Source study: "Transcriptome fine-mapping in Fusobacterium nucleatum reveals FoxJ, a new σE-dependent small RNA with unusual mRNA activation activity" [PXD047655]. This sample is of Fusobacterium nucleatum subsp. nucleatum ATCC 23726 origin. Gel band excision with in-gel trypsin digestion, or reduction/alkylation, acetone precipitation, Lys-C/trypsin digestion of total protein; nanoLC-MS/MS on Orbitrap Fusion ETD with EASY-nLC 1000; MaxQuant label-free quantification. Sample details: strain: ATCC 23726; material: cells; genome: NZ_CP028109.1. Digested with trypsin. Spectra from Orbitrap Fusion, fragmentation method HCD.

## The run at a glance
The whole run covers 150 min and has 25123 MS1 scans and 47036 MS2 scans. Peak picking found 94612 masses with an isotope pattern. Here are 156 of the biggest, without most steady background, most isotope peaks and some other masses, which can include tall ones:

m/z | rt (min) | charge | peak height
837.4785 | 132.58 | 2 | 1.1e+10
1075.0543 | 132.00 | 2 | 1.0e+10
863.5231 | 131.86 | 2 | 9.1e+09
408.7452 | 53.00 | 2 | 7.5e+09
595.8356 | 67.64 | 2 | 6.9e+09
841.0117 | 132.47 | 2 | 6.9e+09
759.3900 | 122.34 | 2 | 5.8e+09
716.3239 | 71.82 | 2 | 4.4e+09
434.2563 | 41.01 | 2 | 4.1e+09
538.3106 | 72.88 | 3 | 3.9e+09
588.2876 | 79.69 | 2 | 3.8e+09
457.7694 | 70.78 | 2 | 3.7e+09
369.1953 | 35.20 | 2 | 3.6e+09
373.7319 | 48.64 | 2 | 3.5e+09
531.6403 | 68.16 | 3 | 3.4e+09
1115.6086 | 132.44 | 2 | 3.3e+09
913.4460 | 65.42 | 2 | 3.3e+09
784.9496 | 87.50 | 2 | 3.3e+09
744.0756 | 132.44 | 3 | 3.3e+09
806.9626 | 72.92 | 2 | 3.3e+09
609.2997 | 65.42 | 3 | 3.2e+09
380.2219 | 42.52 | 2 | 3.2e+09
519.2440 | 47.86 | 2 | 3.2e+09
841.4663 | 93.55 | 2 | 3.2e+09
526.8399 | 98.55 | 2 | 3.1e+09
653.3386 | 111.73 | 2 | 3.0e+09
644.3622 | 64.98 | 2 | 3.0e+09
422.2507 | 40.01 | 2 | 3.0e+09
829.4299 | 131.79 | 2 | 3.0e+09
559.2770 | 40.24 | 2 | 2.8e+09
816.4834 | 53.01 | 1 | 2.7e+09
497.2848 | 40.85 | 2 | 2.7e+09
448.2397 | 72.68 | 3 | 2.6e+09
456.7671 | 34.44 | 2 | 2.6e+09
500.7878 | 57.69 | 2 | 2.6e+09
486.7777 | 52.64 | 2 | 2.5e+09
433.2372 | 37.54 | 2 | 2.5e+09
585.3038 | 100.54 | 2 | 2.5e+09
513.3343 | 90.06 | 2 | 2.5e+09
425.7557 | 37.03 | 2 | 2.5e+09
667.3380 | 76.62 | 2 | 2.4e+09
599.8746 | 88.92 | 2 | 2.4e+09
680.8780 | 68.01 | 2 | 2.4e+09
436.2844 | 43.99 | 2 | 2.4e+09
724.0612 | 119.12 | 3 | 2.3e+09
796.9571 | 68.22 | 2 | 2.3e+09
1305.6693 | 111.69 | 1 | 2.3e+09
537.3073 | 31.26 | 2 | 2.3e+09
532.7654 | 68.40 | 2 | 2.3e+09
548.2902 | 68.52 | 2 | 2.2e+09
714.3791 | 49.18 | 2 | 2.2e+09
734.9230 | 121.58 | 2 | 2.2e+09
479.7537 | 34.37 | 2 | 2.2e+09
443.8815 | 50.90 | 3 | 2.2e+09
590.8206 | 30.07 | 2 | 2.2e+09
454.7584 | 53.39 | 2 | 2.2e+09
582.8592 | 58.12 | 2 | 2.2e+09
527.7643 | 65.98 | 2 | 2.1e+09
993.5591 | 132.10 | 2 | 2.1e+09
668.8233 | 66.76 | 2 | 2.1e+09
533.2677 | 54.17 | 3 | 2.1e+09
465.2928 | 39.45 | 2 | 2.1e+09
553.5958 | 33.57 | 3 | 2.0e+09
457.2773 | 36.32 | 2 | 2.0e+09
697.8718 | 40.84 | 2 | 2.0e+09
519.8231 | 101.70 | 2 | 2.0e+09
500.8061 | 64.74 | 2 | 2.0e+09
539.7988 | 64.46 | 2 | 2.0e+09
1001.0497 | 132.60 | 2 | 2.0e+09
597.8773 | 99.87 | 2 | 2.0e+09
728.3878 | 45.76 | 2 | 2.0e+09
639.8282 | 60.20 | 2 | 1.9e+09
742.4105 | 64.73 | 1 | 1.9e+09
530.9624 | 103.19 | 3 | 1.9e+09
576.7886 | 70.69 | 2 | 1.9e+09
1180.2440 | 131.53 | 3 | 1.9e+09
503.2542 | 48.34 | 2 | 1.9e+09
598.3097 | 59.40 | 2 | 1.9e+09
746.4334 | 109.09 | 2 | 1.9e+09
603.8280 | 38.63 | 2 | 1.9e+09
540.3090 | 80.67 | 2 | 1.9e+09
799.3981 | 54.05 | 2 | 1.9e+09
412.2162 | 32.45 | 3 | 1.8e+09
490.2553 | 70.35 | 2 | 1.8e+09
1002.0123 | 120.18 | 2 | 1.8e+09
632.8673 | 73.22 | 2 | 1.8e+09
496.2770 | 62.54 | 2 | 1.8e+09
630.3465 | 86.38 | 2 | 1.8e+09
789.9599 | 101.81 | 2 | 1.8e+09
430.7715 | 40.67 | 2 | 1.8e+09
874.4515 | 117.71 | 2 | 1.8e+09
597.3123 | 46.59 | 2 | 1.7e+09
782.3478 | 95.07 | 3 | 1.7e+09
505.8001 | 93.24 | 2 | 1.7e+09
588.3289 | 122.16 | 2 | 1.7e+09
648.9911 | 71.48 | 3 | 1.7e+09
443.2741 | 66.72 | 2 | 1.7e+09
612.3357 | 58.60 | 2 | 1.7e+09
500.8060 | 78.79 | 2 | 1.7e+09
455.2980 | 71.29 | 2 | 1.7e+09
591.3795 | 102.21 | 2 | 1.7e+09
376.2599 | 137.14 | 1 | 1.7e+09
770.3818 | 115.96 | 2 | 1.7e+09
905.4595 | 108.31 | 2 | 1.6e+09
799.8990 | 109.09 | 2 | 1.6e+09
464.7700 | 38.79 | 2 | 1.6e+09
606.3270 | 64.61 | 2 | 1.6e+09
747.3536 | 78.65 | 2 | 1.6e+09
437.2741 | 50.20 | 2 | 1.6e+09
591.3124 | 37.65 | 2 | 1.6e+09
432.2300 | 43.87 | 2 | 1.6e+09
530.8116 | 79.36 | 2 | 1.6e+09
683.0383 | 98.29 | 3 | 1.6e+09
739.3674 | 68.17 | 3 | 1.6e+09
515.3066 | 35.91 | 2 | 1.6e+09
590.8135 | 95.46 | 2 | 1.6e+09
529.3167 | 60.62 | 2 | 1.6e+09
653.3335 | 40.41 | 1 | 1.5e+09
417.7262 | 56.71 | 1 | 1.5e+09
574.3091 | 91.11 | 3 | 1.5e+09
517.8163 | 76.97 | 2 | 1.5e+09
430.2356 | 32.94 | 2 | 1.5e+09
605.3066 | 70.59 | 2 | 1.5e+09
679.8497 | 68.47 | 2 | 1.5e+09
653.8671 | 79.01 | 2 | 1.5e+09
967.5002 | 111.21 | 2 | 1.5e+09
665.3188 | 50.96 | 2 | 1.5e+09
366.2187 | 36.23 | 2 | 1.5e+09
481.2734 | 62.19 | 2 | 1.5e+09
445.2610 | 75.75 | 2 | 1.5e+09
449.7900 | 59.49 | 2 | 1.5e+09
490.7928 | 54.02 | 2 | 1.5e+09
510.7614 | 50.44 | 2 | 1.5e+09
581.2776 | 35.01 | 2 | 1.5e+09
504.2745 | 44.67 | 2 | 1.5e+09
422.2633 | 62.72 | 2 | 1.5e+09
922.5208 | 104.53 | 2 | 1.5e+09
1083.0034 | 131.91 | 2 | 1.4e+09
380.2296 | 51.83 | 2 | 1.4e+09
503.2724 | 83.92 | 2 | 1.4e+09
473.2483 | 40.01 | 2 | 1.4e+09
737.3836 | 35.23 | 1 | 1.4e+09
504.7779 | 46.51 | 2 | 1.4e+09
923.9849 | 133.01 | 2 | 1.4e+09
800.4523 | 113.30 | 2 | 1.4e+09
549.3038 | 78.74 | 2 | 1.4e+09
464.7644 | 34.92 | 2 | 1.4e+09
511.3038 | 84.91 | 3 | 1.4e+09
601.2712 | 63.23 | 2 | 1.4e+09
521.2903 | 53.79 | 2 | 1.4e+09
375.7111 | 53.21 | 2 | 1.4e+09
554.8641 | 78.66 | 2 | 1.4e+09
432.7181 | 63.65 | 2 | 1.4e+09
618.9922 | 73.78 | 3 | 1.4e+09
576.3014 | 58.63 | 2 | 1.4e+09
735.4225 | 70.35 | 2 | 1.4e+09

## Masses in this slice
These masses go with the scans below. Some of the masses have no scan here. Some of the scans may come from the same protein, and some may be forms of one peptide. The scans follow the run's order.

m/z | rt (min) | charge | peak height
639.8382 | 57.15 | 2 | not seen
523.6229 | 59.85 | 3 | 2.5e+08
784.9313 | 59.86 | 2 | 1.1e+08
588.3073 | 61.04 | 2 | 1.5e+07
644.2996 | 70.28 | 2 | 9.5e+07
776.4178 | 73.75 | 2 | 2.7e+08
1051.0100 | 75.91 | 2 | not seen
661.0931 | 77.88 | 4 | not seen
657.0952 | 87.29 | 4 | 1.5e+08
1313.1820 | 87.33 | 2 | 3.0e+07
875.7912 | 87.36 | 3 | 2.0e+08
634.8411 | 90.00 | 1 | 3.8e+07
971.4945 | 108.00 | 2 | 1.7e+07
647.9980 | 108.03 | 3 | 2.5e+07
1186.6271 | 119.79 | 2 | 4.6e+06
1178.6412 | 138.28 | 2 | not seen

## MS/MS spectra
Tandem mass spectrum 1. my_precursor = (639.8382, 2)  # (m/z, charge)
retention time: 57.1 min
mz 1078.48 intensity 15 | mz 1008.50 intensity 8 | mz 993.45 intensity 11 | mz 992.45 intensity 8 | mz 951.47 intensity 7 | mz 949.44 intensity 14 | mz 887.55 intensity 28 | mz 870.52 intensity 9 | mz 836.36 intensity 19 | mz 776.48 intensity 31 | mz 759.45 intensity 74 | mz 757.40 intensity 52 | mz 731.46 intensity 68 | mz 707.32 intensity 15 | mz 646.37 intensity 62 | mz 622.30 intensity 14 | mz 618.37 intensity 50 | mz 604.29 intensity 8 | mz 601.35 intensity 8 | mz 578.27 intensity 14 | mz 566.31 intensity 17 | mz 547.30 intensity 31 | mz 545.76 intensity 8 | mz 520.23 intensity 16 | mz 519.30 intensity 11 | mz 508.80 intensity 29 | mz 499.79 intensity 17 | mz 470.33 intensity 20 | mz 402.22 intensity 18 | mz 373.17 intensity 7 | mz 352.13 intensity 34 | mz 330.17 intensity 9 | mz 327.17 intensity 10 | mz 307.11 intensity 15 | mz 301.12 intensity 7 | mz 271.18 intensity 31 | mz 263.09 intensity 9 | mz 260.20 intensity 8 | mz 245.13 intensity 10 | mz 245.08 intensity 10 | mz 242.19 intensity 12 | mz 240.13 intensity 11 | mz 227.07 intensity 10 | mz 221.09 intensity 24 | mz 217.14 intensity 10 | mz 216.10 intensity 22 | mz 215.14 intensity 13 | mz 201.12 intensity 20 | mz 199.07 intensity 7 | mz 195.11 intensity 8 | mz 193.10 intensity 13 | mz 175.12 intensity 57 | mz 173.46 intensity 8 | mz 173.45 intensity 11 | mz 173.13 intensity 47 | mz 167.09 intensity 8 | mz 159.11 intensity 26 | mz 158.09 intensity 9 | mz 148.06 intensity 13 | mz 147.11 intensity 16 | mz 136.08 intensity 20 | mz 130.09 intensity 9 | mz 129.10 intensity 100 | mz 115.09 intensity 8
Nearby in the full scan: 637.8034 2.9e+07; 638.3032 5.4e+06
Match: RGLGYVLKEDE
Confidence in the match: 99%
Not ruled out: none
From: Response regulator receiver domain protein (HMPREF0397_0229, D5RAJ4)
Fragment annotation:
136.08: Y immonium
148.06: y1
245.08: y2-H2O
263.09: y2
373.17: int. KED
499.79: b9-H2O^2+
508.80: b9^2+
519.30: a5
520.23: y4
547.30: b5
566.31: b10^2+
618.37: a6
646.37: b6
731.46: a7
759.45: b7
870.52: b8-NH3
887.55: b8

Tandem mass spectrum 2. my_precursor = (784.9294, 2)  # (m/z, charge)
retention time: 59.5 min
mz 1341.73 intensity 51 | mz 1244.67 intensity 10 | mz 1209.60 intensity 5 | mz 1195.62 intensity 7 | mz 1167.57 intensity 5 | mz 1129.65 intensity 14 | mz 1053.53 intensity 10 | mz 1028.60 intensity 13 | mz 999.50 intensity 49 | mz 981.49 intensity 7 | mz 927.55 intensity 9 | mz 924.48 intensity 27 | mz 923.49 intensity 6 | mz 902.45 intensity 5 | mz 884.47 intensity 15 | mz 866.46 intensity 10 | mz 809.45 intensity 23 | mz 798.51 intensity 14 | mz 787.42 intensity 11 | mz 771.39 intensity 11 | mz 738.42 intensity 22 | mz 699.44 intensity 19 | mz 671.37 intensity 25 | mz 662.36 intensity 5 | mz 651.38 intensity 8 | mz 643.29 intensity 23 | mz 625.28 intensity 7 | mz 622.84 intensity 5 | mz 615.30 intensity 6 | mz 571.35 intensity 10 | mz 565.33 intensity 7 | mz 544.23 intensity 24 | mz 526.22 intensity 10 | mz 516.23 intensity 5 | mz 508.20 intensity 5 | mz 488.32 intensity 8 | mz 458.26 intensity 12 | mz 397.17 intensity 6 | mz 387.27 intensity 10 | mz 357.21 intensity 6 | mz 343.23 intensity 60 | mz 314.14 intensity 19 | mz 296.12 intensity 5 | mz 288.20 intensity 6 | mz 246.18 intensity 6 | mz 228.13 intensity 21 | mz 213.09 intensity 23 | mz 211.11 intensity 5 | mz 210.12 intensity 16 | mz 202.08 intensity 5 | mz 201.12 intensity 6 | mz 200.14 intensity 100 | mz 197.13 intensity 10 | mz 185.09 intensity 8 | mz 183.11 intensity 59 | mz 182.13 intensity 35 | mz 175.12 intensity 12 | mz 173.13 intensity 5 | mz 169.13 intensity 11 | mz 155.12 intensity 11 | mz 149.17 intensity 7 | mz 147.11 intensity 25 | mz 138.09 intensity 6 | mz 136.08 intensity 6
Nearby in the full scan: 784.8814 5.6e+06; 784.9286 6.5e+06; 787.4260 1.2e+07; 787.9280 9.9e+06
Match: QVPDTTEVKIDPVK
Confidence in the match: 99%
Not ruled out: none
From: Electron transfer flavoprotein domain protein (etfB, D5RDU8)
Fragment annotation:
147.11: y1
169.13: int. VP-CO
185.09: int. PD-CO
197.13: int. VP
200.14: a2
210.12: b2-H2O
211.11: b2-NH3
213.09: int. PD
228.13: b2
246.18: y2
296.12: int. PDT-H2O
314.14: int. PDT
343.23: y3
357.21: int. EVK
458.26: y4
544.23: int. PDTTE
565.33: y10^2+
571.35: y5
622.84: y11^2+
625.28: b6-NH3
643.29: int. PDTTEV
662.36: y12-H2O^2+
671.37: y12^2+
699.44: y6
798.51: y7
927.55: y8
981.49: b9-NH3
1028.60: y9
1129.65: y10
1209.60: b11-NH3
1244.67: y11
1341.73: y12

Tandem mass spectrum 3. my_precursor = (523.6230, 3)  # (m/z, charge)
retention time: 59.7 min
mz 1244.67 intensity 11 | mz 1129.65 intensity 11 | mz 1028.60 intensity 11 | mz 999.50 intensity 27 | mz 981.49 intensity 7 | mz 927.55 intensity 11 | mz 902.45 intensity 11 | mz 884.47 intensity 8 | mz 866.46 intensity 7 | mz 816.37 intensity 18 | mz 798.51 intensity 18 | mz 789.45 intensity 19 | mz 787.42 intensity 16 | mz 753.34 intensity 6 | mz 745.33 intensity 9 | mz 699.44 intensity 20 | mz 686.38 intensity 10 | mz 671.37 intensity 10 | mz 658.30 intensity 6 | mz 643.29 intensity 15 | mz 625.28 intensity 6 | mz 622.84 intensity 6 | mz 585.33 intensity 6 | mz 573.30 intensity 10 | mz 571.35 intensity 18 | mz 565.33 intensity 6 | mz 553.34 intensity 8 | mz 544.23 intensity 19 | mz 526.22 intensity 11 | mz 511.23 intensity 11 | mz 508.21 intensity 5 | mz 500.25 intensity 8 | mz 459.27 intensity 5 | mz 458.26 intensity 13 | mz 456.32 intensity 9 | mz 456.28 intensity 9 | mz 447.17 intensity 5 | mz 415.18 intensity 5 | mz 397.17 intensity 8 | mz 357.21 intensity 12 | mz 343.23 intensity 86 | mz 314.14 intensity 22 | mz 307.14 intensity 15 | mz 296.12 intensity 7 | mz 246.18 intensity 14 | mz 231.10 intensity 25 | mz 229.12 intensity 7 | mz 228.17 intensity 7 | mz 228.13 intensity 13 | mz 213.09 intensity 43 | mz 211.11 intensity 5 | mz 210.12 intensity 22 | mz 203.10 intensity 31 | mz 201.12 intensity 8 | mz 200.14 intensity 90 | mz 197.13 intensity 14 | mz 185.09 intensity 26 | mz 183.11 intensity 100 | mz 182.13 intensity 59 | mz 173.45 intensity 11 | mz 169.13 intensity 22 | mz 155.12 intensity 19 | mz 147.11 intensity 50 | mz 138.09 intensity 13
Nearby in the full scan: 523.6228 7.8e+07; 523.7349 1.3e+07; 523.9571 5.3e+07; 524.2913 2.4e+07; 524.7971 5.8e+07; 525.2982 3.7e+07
The same neutral mass as scan 2, at another charge and at about the same time. The peaks in common include scan 2's y7, y8, y9, y10, y10^2+, y11, y11^2+ and y12^2+.
Match: QVPDTTEVKIDPVK
Confidence in the match: 99%
Not ruled out: none
From: Electron transfer flavoprotein domain protein (etfB, D5RDU8)
Fragment annotation:
147.11: y1
200.14: a2
210.12: b2-H2O
211.11: b2-NH3
228.13: b2
228.17: y2-H2O
246.18: y2
296.12: int. PDT-H2O
314.14: int. PDT
343.23: y3
357.21: int. EVK
415.18: int. PDTT
447.17: int. DTTE
456.28: int. VKID
458.26: y4
544.23: int. PDTTE
553.34: y5-H2O
565.33: y10^2+
571.35: y5
622.84: y11^2+
625.28: b6-NH3
643.29: int. PDTTEV
671.37: y12^2+
699.44: y6
753.34: b7-H2O
798.51: y7
927.55: y8
981.49: b9-NH3
1028.60: y9
1129.65: y10
1244.67: y11

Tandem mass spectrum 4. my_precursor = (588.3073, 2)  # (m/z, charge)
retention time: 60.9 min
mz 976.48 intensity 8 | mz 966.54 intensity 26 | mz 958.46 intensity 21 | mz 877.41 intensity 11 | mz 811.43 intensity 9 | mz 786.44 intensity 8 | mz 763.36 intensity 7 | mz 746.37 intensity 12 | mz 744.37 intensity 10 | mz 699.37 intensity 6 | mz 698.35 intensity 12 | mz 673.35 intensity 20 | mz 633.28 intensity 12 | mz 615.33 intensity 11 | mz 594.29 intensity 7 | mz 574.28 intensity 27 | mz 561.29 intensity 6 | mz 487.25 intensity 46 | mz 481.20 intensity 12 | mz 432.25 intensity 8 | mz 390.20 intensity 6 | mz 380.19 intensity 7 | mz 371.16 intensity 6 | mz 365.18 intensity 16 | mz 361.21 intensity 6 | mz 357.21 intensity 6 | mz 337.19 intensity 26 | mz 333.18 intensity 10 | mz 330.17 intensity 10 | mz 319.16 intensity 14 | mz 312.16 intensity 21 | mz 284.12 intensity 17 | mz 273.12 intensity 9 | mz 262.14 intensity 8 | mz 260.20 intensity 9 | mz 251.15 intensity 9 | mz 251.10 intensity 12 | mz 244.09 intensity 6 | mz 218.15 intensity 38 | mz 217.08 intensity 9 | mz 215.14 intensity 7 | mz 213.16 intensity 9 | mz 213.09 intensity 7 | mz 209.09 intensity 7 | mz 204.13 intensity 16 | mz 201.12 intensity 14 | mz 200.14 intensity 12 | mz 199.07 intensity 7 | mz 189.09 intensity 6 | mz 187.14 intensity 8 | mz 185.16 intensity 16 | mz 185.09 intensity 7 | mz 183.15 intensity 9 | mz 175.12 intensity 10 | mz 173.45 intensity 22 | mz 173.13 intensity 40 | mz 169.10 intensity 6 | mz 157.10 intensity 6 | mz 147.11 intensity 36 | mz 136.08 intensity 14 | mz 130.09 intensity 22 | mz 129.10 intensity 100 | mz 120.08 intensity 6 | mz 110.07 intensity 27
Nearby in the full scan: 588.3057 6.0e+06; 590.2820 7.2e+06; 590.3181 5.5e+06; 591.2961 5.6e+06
Match: (pyro)-QPGVLHEVDAK
Confidence in the match: 99%
Not ruled out: none
From: a variant or close relative of Electron transfer flavoprotein domain protein (etfB, D5RDU8)
Fragment annotation:
110.07: H immonium
129.10: y1-H2O
130.09: y1-NH3
147.11: y1
200.14: y2-H2O
201.12: y2-NH3
209.09: b2
218.15: y2
333.18: y3
337.19: a4
365.18: b4
380.19: int. LHE
432.25: y4
481.20: int. HEVD
561.29: y5
615.33: b6
698.35: y6
744.37: b7
811.43: y7
958.46: b9
Further peaks fit a co-eluting peptide: KIDYNENVIVSPADGK, 3+, precursor 587.97. Ions: y2 204.13, y3 319.16, b3 357.21, y4 390.20, y5 487.25, y6 574.28, y7 673.35, b6 763.36, y8 786.44, b7 877.41, b8 976.48

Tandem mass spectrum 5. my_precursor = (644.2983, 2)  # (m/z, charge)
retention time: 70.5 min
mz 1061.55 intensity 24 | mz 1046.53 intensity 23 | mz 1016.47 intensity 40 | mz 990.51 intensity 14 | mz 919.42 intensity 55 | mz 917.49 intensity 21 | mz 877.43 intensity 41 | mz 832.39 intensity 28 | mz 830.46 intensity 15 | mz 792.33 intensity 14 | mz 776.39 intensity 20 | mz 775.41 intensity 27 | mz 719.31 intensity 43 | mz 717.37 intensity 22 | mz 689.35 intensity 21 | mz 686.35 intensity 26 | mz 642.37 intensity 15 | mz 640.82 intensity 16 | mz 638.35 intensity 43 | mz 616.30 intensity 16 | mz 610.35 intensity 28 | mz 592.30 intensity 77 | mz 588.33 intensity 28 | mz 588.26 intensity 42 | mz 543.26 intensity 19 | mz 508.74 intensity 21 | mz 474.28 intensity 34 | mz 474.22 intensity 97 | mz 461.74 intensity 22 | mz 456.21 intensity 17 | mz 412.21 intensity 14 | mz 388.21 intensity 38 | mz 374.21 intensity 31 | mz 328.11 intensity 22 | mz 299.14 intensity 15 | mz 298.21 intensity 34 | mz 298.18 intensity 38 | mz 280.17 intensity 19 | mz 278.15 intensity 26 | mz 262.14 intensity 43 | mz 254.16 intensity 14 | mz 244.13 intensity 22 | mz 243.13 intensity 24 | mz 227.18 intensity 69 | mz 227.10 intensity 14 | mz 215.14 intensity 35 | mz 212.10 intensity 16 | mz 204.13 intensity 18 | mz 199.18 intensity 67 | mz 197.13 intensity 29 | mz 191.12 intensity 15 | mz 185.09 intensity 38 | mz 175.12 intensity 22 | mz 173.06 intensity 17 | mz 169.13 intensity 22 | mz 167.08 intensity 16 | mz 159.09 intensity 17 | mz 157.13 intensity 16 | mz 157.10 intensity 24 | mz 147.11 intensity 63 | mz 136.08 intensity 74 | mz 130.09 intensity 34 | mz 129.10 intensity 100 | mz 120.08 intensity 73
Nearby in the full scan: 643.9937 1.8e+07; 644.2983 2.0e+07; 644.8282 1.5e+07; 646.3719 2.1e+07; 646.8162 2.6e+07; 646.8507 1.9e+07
Match: DGVPSIMNPDDK
Confidence in the match: 99%
Not ruled out: none
From: Electron transfer flavoprotein domain protein (etfB, D5RDU8)
Fragment annotation:
129.10: y1-H2O
130.09: y1-NH3
147.11: y1
173.06: b2
244.13: a3
262.14: y2
280.17: int. PSI-H2O
298.18: int. PSI
328.11: int. PDD
456.21: b5
474.22: y4
508.74: y9^2+
543.26: int. PSIMN
588.26: y5
719.31: y6
832.39: y7
919.42: y8
1016.47: y9

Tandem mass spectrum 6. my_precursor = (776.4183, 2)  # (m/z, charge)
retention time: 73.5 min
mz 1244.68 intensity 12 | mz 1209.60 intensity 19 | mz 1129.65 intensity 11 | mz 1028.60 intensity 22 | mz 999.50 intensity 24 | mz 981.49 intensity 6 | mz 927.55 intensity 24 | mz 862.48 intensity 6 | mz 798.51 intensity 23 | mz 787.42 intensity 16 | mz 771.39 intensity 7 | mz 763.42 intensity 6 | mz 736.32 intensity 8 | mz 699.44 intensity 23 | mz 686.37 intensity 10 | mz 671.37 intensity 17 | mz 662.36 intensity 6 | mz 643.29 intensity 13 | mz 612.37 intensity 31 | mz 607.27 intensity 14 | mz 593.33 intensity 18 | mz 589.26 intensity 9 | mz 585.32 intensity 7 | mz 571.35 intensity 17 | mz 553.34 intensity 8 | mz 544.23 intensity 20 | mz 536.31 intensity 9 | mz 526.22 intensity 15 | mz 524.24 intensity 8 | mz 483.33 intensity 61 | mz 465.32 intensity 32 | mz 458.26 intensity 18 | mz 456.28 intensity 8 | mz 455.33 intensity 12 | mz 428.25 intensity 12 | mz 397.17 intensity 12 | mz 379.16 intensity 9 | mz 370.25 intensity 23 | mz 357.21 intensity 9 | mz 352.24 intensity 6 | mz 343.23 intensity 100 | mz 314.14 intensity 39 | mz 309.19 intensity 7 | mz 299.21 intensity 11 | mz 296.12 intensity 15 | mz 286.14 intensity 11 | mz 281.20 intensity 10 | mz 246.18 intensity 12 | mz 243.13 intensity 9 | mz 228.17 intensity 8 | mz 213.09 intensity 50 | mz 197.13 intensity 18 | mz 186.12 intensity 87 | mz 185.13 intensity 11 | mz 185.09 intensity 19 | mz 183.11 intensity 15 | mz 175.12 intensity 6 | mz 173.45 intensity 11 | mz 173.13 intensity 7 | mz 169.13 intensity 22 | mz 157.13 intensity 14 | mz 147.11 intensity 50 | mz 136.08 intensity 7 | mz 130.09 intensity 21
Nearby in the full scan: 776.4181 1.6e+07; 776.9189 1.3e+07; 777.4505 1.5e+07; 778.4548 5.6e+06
Against scan 2, this peptide measures about 17.02 Da lighter. Recurring here: that scan's y5, y6, y7, y8, y9, y10, y11 and y12^2+.
Match: (pyro)-QVPDTTEVKIDPVK
Confidence in the match: 99%
Not ruled out: none
From: Electron transfer flavoprotein domain protein (etfB, D5RDU8)
Fragment annotation:
130.09: y1-NH3
147.11: y1
183.11: a2
228.17: y2-H2O
246.18: y2
296.12: int. PDT-H2O
314.14: int. PDT
343.23: y3
357.21: int. EVK
456.28: int. VKID
458.26: y4
524.24: b5
544.23: int. PDTTE
553.34: y5-H2O
571.35: y5
607.27: b6-H2O
643.29: int. PDTTEV
662.36: y12-H2O^2+
671.37: y12^2+
699.44: y6
736.32: b7-H2O
798.51: y7
927.55: y8
981.49: b9
1028.60: y9
1129.65: y10
1209.60: b11
1244.68: y11

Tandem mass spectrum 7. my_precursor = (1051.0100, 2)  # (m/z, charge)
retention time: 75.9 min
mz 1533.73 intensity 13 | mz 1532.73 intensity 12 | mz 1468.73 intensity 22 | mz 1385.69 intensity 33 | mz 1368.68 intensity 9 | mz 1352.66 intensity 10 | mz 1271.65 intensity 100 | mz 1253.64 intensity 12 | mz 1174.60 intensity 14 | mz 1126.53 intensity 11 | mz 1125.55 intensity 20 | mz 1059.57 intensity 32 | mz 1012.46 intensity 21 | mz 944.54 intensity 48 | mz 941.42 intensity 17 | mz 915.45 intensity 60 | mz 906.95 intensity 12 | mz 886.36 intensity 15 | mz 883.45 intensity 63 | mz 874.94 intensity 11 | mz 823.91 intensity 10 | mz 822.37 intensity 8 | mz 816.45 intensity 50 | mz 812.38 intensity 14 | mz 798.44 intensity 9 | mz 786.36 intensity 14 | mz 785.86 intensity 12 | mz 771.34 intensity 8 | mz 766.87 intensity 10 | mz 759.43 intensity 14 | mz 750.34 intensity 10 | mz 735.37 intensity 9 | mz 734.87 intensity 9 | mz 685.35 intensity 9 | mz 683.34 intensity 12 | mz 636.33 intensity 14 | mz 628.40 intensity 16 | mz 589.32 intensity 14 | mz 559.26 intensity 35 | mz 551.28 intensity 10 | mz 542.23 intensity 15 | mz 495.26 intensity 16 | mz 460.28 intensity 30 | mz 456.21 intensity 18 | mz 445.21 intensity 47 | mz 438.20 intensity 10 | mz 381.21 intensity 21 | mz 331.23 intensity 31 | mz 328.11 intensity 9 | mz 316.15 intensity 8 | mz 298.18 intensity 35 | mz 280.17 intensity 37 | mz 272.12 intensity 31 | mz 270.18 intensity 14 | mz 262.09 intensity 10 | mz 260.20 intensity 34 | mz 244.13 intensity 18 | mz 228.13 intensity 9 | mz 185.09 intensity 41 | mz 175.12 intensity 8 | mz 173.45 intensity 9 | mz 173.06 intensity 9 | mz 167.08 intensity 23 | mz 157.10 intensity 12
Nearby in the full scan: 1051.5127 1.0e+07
Against scan 5, the neutral mass is about 813.42 Da heavier. The peaks in common include that scan's b2 and b5. Shifted by that mass, divided by the ion's charge: that scan's y6 to 1532.73 (y14 here), y9^2+ to 915.45 (y17^2+ here).
Match: DGVPSIM(ox)NPDDKGGLEEALK
Confidence in the match: 99%
Not ruled out: none
From: Electron transfer flavoprotein domain protein (etfB, D5RDU8)
Fragment annotation:
157.10: int. GV
167.08: int. PS-H2O
173.06: b2
185.09: int. PS
228.13: int. GGL
244.13: a3
260.20: y2
262.09: int. M(ox)N
272.12: b3
280.17: int. PSI-H2O
298.18: int. PSI
328.11: int. PDD
331.23: y3
438.20: b5-H2O
445.21: int. PSIM(ox)
456.21: b5
460.28: y4
551.28: b6-H2O
559.26: int. PSIM(ox)N
589.32: y5
636.33: y12^2+
734.87: y14-CH4SO^2+
735.37: y14-CH4SO^2+ M+1
759.43: y7
766.87: y14^2+
798.44: y8-H2O
812.38: b16-H2O^2+
816.45: y8
883.45: y17-CH4SO^2+
906.95: y17-NH3^2+
915.45: y17^2+
944.54: y9
1059.57: y10
1174.60: y11
1253.64: y12-H2O
1271.65: y12
1368.68: y13-NH3
1385.69: y13
1468.73: y14-CH4SO
1532.73: y14
1533.73: y14 M+1

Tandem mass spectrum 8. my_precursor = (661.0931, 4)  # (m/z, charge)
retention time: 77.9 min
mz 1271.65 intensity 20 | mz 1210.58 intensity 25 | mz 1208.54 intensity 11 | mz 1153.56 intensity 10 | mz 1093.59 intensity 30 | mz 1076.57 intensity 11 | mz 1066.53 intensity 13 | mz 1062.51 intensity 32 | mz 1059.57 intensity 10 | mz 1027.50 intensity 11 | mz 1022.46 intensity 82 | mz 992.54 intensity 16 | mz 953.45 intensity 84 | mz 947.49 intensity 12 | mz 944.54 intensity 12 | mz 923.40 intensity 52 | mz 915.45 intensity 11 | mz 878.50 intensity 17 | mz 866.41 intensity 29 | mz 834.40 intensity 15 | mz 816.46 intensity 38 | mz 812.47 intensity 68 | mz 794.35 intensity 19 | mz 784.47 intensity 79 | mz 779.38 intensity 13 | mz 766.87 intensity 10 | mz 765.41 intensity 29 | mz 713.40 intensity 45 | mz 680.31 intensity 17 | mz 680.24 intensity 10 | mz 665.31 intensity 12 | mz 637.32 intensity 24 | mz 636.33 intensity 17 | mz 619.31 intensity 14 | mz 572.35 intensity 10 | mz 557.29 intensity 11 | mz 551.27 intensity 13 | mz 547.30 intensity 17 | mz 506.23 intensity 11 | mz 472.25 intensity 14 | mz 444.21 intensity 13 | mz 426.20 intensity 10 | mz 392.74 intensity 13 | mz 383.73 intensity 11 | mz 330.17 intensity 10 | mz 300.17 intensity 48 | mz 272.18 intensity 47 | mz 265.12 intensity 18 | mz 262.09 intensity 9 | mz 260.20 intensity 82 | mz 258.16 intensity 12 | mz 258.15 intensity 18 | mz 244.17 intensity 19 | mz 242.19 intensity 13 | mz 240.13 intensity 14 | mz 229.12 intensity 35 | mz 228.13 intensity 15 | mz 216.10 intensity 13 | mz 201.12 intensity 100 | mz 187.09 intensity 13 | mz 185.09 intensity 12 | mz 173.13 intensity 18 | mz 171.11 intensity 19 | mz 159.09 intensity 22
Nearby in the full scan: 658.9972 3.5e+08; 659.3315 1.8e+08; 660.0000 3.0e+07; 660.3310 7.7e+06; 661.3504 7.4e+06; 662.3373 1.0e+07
Relative to scan 7, this peptide measures about 540.34 Da heavier. Shared peaks include that scan's y2, y9, y10, y12, y12^2+, y14^2+ and y17^2+. Shifted by that mass: that scan's b2 to 713.40 (b7 here), b3 to 812.47 (b8 here).
Match: GTIIRDGVPSIM(ox)NPDDKGGLEEALK
Confidence in the match: 90%
Not ruled out: none
From: Electron transfer flavoprotein domain protein (etfB, D5RDU8)
Fragment annotation:
228.13: int. GGL
242.19: y2-H2O
244.17: a3
260.20: y2
636.33: y12^2+
713.40: b7
766.87: y14^2+
784.47: a8
812.47: b8
915.45: y17^2+
944.54: y9
1059.57: y10
1271.65: y12
Further peaks fit a co-eluting peptide: DITNLKFDDIK, 2+, precursor 661.35. Ions: b2 229.12, b3 330.17, b4 444.21, b5 557.29, y5 637.32, y6 765.41, y7 878.50, b8 947.49, y8 992.54, b9 1062.51, y9 1093.59

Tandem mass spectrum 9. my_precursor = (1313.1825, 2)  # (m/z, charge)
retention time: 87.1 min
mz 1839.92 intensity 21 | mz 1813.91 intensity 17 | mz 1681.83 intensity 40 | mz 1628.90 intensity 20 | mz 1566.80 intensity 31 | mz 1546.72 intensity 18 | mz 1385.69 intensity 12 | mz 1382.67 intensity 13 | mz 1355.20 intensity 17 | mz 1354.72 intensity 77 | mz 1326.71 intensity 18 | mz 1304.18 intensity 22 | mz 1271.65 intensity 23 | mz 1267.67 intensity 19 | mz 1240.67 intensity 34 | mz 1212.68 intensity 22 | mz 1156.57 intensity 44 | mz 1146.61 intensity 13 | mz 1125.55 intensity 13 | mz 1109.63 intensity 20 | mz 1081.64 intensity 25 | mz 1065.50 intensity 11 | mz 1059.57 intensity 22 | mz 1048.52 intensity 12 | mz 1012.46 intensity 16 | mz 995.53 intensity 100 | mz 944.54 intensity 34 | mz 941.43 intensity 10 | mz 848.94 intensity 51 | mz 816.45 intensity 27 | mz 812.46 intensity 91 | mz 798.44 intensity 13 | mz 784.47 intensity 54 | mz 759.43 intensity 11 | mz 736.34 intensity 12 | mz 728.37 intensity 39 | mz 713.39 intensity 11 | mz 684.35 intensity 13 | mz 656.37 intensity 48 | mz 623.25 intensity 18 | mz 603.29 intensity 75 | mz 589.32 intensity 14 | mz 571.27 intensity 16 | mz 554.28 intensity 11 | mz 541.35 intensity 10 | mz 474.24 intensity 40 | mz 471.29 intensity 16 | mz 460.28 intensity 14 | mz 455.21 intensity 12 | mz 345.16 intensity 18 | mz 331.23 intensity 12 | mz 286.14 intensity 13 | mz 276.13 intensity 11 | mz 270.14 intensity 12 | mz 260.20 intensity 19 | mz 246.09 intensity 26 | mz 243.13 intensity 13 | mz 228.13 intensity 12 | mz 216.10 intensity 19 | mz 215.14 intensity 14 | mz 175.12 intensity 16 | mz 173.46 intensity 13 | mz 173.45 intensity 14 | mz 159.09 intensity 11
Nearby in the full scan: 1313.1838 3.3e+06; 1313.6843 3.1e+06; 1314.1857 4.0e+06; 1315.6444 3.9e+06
Compared with scan 8, the neutral mass is about 15.99 Da lighter. Recurring here: scan 8's b7, b8, y2, y9, y10 and y12.
Match: GTIIRDGVPSIMNPDDKGGLEEALK
Confidence in the match: 99%
Not ruled out: none
From: Electron transfer flavoprotein domain protein (etfB, D5RDU8)
Fragment annotation:
215.14: int. TI
228.13: int. GGL
243.13: int. LE
246.09: int. MN
260.20: y2
331.23: y3
460.28: y4
541.35: b5
589.32: y5
656.37: b6
713.39: b7
759.43: y7
784.47: a8
798.44: y8-H2O
812.46: b8
816.45: y8
944.54: y9
1059.57: y10
1081.64: a11
1109.63: b11
1212.68: a12
1240.67: b12
1271.65: y12
1304.18: precursor-H2O^2+
1354.72: b13
1385.69: y13
1566.80: b15
1681.83: b16
1813.91: y17

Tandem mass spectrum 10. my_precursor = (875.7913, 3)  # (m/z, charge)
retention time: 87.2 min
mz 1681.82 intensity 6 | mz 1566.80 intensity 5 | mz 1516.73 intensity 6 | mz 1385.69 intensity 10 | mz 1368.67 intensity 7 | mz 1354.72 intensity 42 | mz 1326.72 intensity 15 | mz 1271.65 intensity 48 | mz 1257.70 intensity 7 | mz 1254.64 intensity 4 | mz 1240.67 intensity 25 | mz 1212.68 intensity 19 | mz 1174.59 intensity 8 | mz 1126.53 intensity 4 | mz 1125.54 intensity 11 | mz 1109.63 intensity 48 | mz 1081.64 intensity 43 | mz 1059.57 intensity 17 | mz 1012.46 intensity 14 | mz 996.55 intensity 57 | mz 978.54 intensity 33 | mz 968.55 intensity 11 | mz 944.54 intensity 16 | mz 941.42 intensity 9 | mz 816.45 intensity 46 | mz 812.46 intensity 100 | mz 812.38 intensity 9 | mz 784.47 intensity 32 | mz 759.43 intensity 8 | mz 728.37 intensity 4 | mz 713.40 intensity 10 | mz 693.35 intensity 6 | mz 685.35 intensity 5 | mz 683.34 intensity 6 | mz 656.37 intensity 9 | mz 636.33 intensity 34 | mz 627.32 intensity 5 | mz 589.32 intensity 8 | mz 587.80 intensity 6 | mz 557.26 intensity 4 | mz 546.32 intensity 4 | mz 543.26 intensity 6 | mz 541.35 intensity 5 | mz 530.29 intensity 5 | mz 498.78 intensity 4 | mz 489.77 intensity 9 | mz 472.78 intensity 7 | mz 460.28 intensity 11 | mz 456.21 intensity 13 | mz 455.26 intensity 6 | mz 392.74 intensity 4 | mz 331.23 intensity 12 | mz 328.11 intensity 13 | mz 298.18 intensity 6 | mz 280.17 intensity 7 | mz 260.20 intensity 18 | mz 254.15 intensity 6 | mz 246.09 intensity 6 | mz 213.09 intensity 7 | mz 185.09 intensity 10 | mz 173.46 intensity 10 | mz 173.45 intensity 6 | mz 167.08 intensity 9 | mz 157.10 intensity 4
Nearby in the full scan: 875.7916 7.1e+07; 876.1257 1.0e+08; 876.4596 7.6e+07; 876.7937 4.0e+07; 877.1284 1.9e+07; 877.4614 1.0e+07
Same neutral mass as scan 9, at another charge and at about the same time. Recurring here: scan 9's y4, y5, y7, y8, y9, y10, y12 and y13.
Match: GTIIRDGVPSIMNPDDKGGLEEALK
Confidence in the match: 99%
Not ruled out: none
From: Electron transfer flavoprotein domain protein (etfB, D5RDU8)
Fragment annotation:
157.10: int. GV
167.08: int. PS-H2O
185.09: int. PS
213.09: int. PD
246.09: int. MN
254.15: b3-H2O
260.20: y2
280.17: int. PSI-H2O
298.18: int. PSI
328.11: int. PDD
331.23: y3
455.26: b9^2+
456.21: int. PDDK
460.28: y4
472.78: y9^2+
489.77: b10-H2O^2+
498.78: b10^2+
530.29: y10^2+
541.35: b5
543.26: int. PSIMN
546.32: b11-H2O^2+
587.80: y11^2+
589.32: y5
627.32: y12-H2O^2+
636.33: y12^2+
656.37: b6
693.35: y13^2+
713.40: b7
759.43: y7
784.47: a8
812.46: b8
816.45: y8
944.54: y9
968.55: a10
978.54: b10-H2O
996.55: b10
1059.57: y10
1081.64: a11
1109.63: b11
1174.59: y11
1212.68: a12
1240.67: b12
1271.65: y12
1326.72: a13
1354.72: b13
1368.67: y13-NH3
1385.69: y13
1516.73: y14
1566.80: b15
1681.82: b16

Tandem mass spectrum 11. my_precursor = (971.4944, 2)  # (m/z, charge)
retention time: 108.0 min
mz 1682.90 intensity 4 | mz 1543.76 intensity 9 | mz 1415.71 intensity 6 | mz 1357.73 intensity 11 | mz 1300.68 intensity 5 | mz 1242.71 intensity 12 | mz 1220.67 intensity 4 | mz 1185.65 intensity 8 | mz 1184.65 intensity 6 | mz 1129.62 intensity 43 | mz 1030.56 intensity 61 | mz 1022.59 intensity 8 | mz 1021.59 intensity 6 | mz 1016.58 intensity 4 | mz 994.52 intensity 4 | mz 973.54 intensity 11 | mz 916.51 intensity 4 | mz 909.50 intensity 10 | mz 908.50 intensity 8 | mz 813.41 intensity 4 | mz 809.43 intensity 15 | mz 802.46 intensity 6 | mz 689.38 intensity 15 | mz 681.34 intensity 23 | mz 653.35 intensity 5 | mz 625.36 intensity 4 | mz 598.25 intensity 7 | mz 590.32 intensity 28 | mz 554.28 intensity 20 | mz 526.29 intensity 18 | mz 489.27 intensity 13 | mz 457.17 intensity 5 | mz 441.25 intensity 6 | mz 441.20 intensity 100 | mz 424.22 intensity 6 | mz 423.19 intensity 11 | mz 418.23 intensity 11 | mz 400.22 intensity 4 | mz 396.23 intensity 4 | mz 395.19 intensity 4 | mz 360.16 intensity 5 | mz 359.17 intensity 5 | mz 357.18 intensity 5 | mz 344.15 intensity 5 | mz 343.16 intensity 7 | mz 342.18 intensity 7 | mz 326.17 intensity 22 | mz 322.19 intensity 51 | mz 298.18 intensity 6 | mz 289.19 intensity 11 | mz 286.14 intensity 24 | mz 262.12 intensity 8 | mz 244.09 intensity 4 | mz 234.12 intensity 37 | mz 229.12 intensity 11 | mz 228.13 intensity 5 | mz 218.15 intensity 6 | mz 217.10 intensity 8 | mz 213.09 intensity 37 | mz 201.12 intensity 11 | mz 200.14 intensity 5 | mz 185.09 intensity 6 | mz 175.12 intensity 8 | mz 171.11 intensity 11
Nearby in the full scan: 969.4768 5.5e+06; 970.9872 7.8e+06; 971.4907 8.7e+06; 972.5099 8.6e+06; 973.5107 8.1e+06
Match: GLDLGADDYLVKPFDFR picked at isotope +1
Confidence in the match: 99%
Not ruled out: none
From: Response regulator receiver domain protein (HMPREF0397_0229, D5RAJ4)
Fragment annotation:
171.11: b2
175.12: y1
286.14: b3
322.19: y2
681.34: y5
809.43: y6
908.50: y7
909.50: y7 M+1
1021.59: y8
1022.59: y8 M+1
1184.65: y9
1185.65: y9 M+1

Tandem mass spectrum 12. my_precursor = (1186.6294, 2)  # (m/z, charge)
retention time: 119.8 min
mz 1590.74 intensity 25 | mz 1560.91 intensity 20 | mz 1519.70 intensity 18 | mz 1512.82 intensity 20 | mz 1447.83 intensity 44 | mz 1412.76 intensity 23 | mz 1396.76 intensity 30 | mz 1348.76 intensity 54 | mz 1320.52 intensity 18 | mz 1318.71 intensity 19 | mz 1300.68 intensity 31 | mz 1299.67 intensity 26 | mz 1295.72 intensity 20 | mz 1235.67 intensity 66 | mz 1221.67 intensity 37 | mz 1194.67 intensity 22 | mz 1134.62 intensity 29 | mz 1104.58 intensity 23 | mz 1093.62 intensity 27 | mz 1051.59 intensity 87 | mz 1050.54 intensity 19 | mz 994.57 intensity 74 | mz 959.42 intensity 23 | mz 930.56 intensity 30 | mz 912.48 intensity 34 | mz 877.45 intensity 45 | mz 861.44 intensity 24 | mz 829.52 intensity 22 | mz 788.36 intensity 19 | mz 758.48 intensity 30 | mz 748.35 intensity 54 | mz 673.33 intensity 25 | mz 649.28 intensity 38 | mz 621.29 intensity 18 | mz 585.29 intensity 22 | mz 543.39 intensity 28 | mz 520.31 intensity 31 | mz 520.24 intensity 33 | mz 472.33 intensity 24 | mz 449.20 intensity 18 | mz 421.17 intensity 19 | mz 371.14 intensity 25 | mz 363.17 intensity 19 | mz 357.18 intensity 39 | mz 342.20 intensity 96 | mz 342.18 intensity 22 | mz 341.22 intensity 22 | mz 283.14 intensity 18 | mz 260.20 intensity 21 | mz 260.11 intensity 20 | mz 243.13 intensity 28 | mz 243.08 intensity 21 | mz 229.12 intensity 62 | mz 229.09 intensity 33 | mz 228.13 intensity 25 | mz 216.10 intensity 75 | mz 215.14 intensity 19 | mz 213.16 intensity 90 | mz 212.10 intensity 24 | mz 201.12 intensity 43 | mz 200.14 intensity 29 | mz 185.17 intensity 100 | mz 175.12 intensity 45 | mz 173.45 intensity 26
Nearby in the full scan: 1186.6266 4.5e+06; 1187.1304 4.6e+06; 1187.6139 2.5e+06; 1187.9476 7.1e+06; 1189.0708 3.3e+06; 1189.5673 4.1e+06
Match: DLYGAEVIVITM(ox)GPPQAEAILR
Confidence in the match: 99%
Not ruled out: none
From: Electron transfer flavoprotein domain protein (etfB, D5RDU8)
Fragment annotation:
175.12: y1
201.12: a2
229.12: b2
357.18: int. GAEV
421.17: int. YGAE
449.20: b4
472.33: y4
520.24: b5
621.29: a6
649.28: b6
748.35: b7
861.44: b8
994.57: y9
1051.59: y10
1134.62: y11-CH4SO
1235.67: y12-CH4SO
1299.67: y12
1300.68: y12 M+1
1348.76: y13-CH4SO
1412.76: y13
1447.83: y14-CH4SO
1560.91: y15-CH4SO
Further peaks fit a co-eluting peptide: LVEMQSEGGAAGTVHGSLQAGALTTTYTASQGLLLK, 3+, precursor 1187.62. Ions: b2 213.16, y2 260.20, b3 342.20, y5 543.39, y7 758.48, y8 829.52, y9 930.56, y10 1093.62, y11 1194.67, y12 1295.72

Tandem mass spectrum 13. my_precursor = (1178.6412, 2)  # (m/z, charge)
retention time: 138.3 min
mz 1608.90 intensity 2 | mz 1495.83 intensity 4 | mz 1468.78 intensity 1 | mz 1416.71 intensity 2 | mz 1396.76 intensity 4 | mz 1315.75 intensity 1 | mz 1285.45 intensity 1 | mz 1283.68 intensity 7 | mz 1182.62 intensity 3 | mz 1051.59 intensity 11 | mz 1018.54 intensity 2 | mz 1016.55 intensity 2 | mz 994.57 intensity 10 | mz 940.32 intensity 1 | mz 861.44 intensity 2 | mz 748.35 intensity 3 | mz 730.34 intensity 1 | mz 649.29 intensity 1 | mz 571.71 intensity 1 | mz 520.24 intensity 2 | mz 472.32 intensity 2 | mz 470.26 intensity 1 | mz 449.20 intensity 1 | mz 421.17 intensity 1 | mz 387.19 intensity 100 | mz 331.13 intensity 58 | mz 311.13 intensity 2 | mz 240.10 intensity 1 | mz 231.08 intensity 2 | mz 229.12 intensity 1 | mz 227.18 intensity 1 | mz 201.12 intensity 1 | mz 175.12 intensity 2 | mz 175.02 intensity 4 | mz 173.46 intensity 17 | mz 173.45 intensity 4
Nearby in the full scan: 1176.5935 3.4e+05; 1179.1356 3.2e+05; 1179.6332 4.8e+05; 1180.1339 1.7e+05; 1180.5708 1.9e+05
Relative to scan 12, the neutral mass is about 15.98 Da lighter. The peaks in common include that scan's b5, b6, b7, b8, y1, y4, y9 and y10. Moved by the same mass: that scan's y12 to 1283.68, y13 to 1396.76.
Match: DLYGAEVIVITMGPPQAEAILR
Confidence in the match: 90%
Not ruled out: none
From: Electron transfer flavoprotein domain protein (etfB, D5RDU8)
Fragment annotation:
175.12: y1
201.12: a2
229.12: b2
421.17: int. YGAE
449.20: b4
472.32: y4
520.24: b5
649.29: b6
730.34: b7-H2O
748.35: b7
861.44: b8
994.57: y9
1051.59: y10
1182.62: y11
1283.68: y12
1396.76: y13
1495.83: y14
1608.90: y15

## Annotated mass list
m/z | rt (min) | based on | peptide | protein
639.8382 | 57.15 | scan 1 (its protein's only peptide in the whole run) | RGLGYVLKEDE | Response regulator receiver domain protein (D5RAJ4) (rests on one peptide)
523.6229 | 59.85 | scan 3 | QVPDTTEVKIDPVK | etfB
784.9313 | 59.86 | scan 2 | QVPDTTEVKIDPVK | etfB
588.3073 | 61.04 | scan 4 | (pyro)-QPGVLHEVDAK | a variant or close relative of etfB
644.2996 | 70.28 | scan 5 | DGVPSIMNPDDK | etfB
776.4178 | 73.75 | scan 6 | (pyro)-QVPDTTEVKIDPVK | etfB
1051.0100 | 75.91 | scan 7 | DGVPSIM(ox)NPDDKGGLEEALK | etfB
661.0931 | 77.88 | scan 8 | GTIIRDGVPSIM(ox)NPDDKGGLEEALK | etfB
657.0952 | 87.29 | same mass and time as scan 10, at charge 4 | GTIIRDGVPSIMNPDDKGGLEEALK | etfB
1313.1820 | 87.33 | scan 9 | GTIIRDGVPSIMNPDDKGGLEEALK | etfB
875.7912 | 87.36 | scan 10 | GTIIRDGVPSIMNPDDKGGLEEALK | etfB
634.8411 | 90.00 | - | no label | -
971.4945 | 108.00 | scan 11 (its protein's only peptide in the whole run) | GLDLGADDYLVKPFDFR picked at isotope +1 | Response regulator receiver domain protein (D5RAJ4) (rests on one peptide)
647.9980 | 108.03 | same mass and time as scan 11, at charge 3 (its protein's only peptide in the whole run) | GLDLGADDYLVKPFDFR picked at isotope +1 | Response regulator receiver domain protein (D5RAJ4) (rests on one peptide)
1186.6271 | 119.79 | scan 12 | DLYGAEVIVITM(ox)GPPQAEAILR | etfB
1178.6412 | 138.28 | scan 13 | DLYGAEVIVITMGPPQAEAILR | etfB

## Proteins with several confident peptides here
- Scans 1 and 11: 2 peptides of Response regulator receiver domain protein (HMPREF0397_0229, D5RAJ4). These scans cover residues 90-106 and 214-224 of its 224 residues.
- Scans 2, 3, 4, 5, 6, 7, 8, 9, 10, 12 and 13: 6 peptides of Electron transfer flavoprotein domain protein (etfB, D5RDU8) or of its close relatives.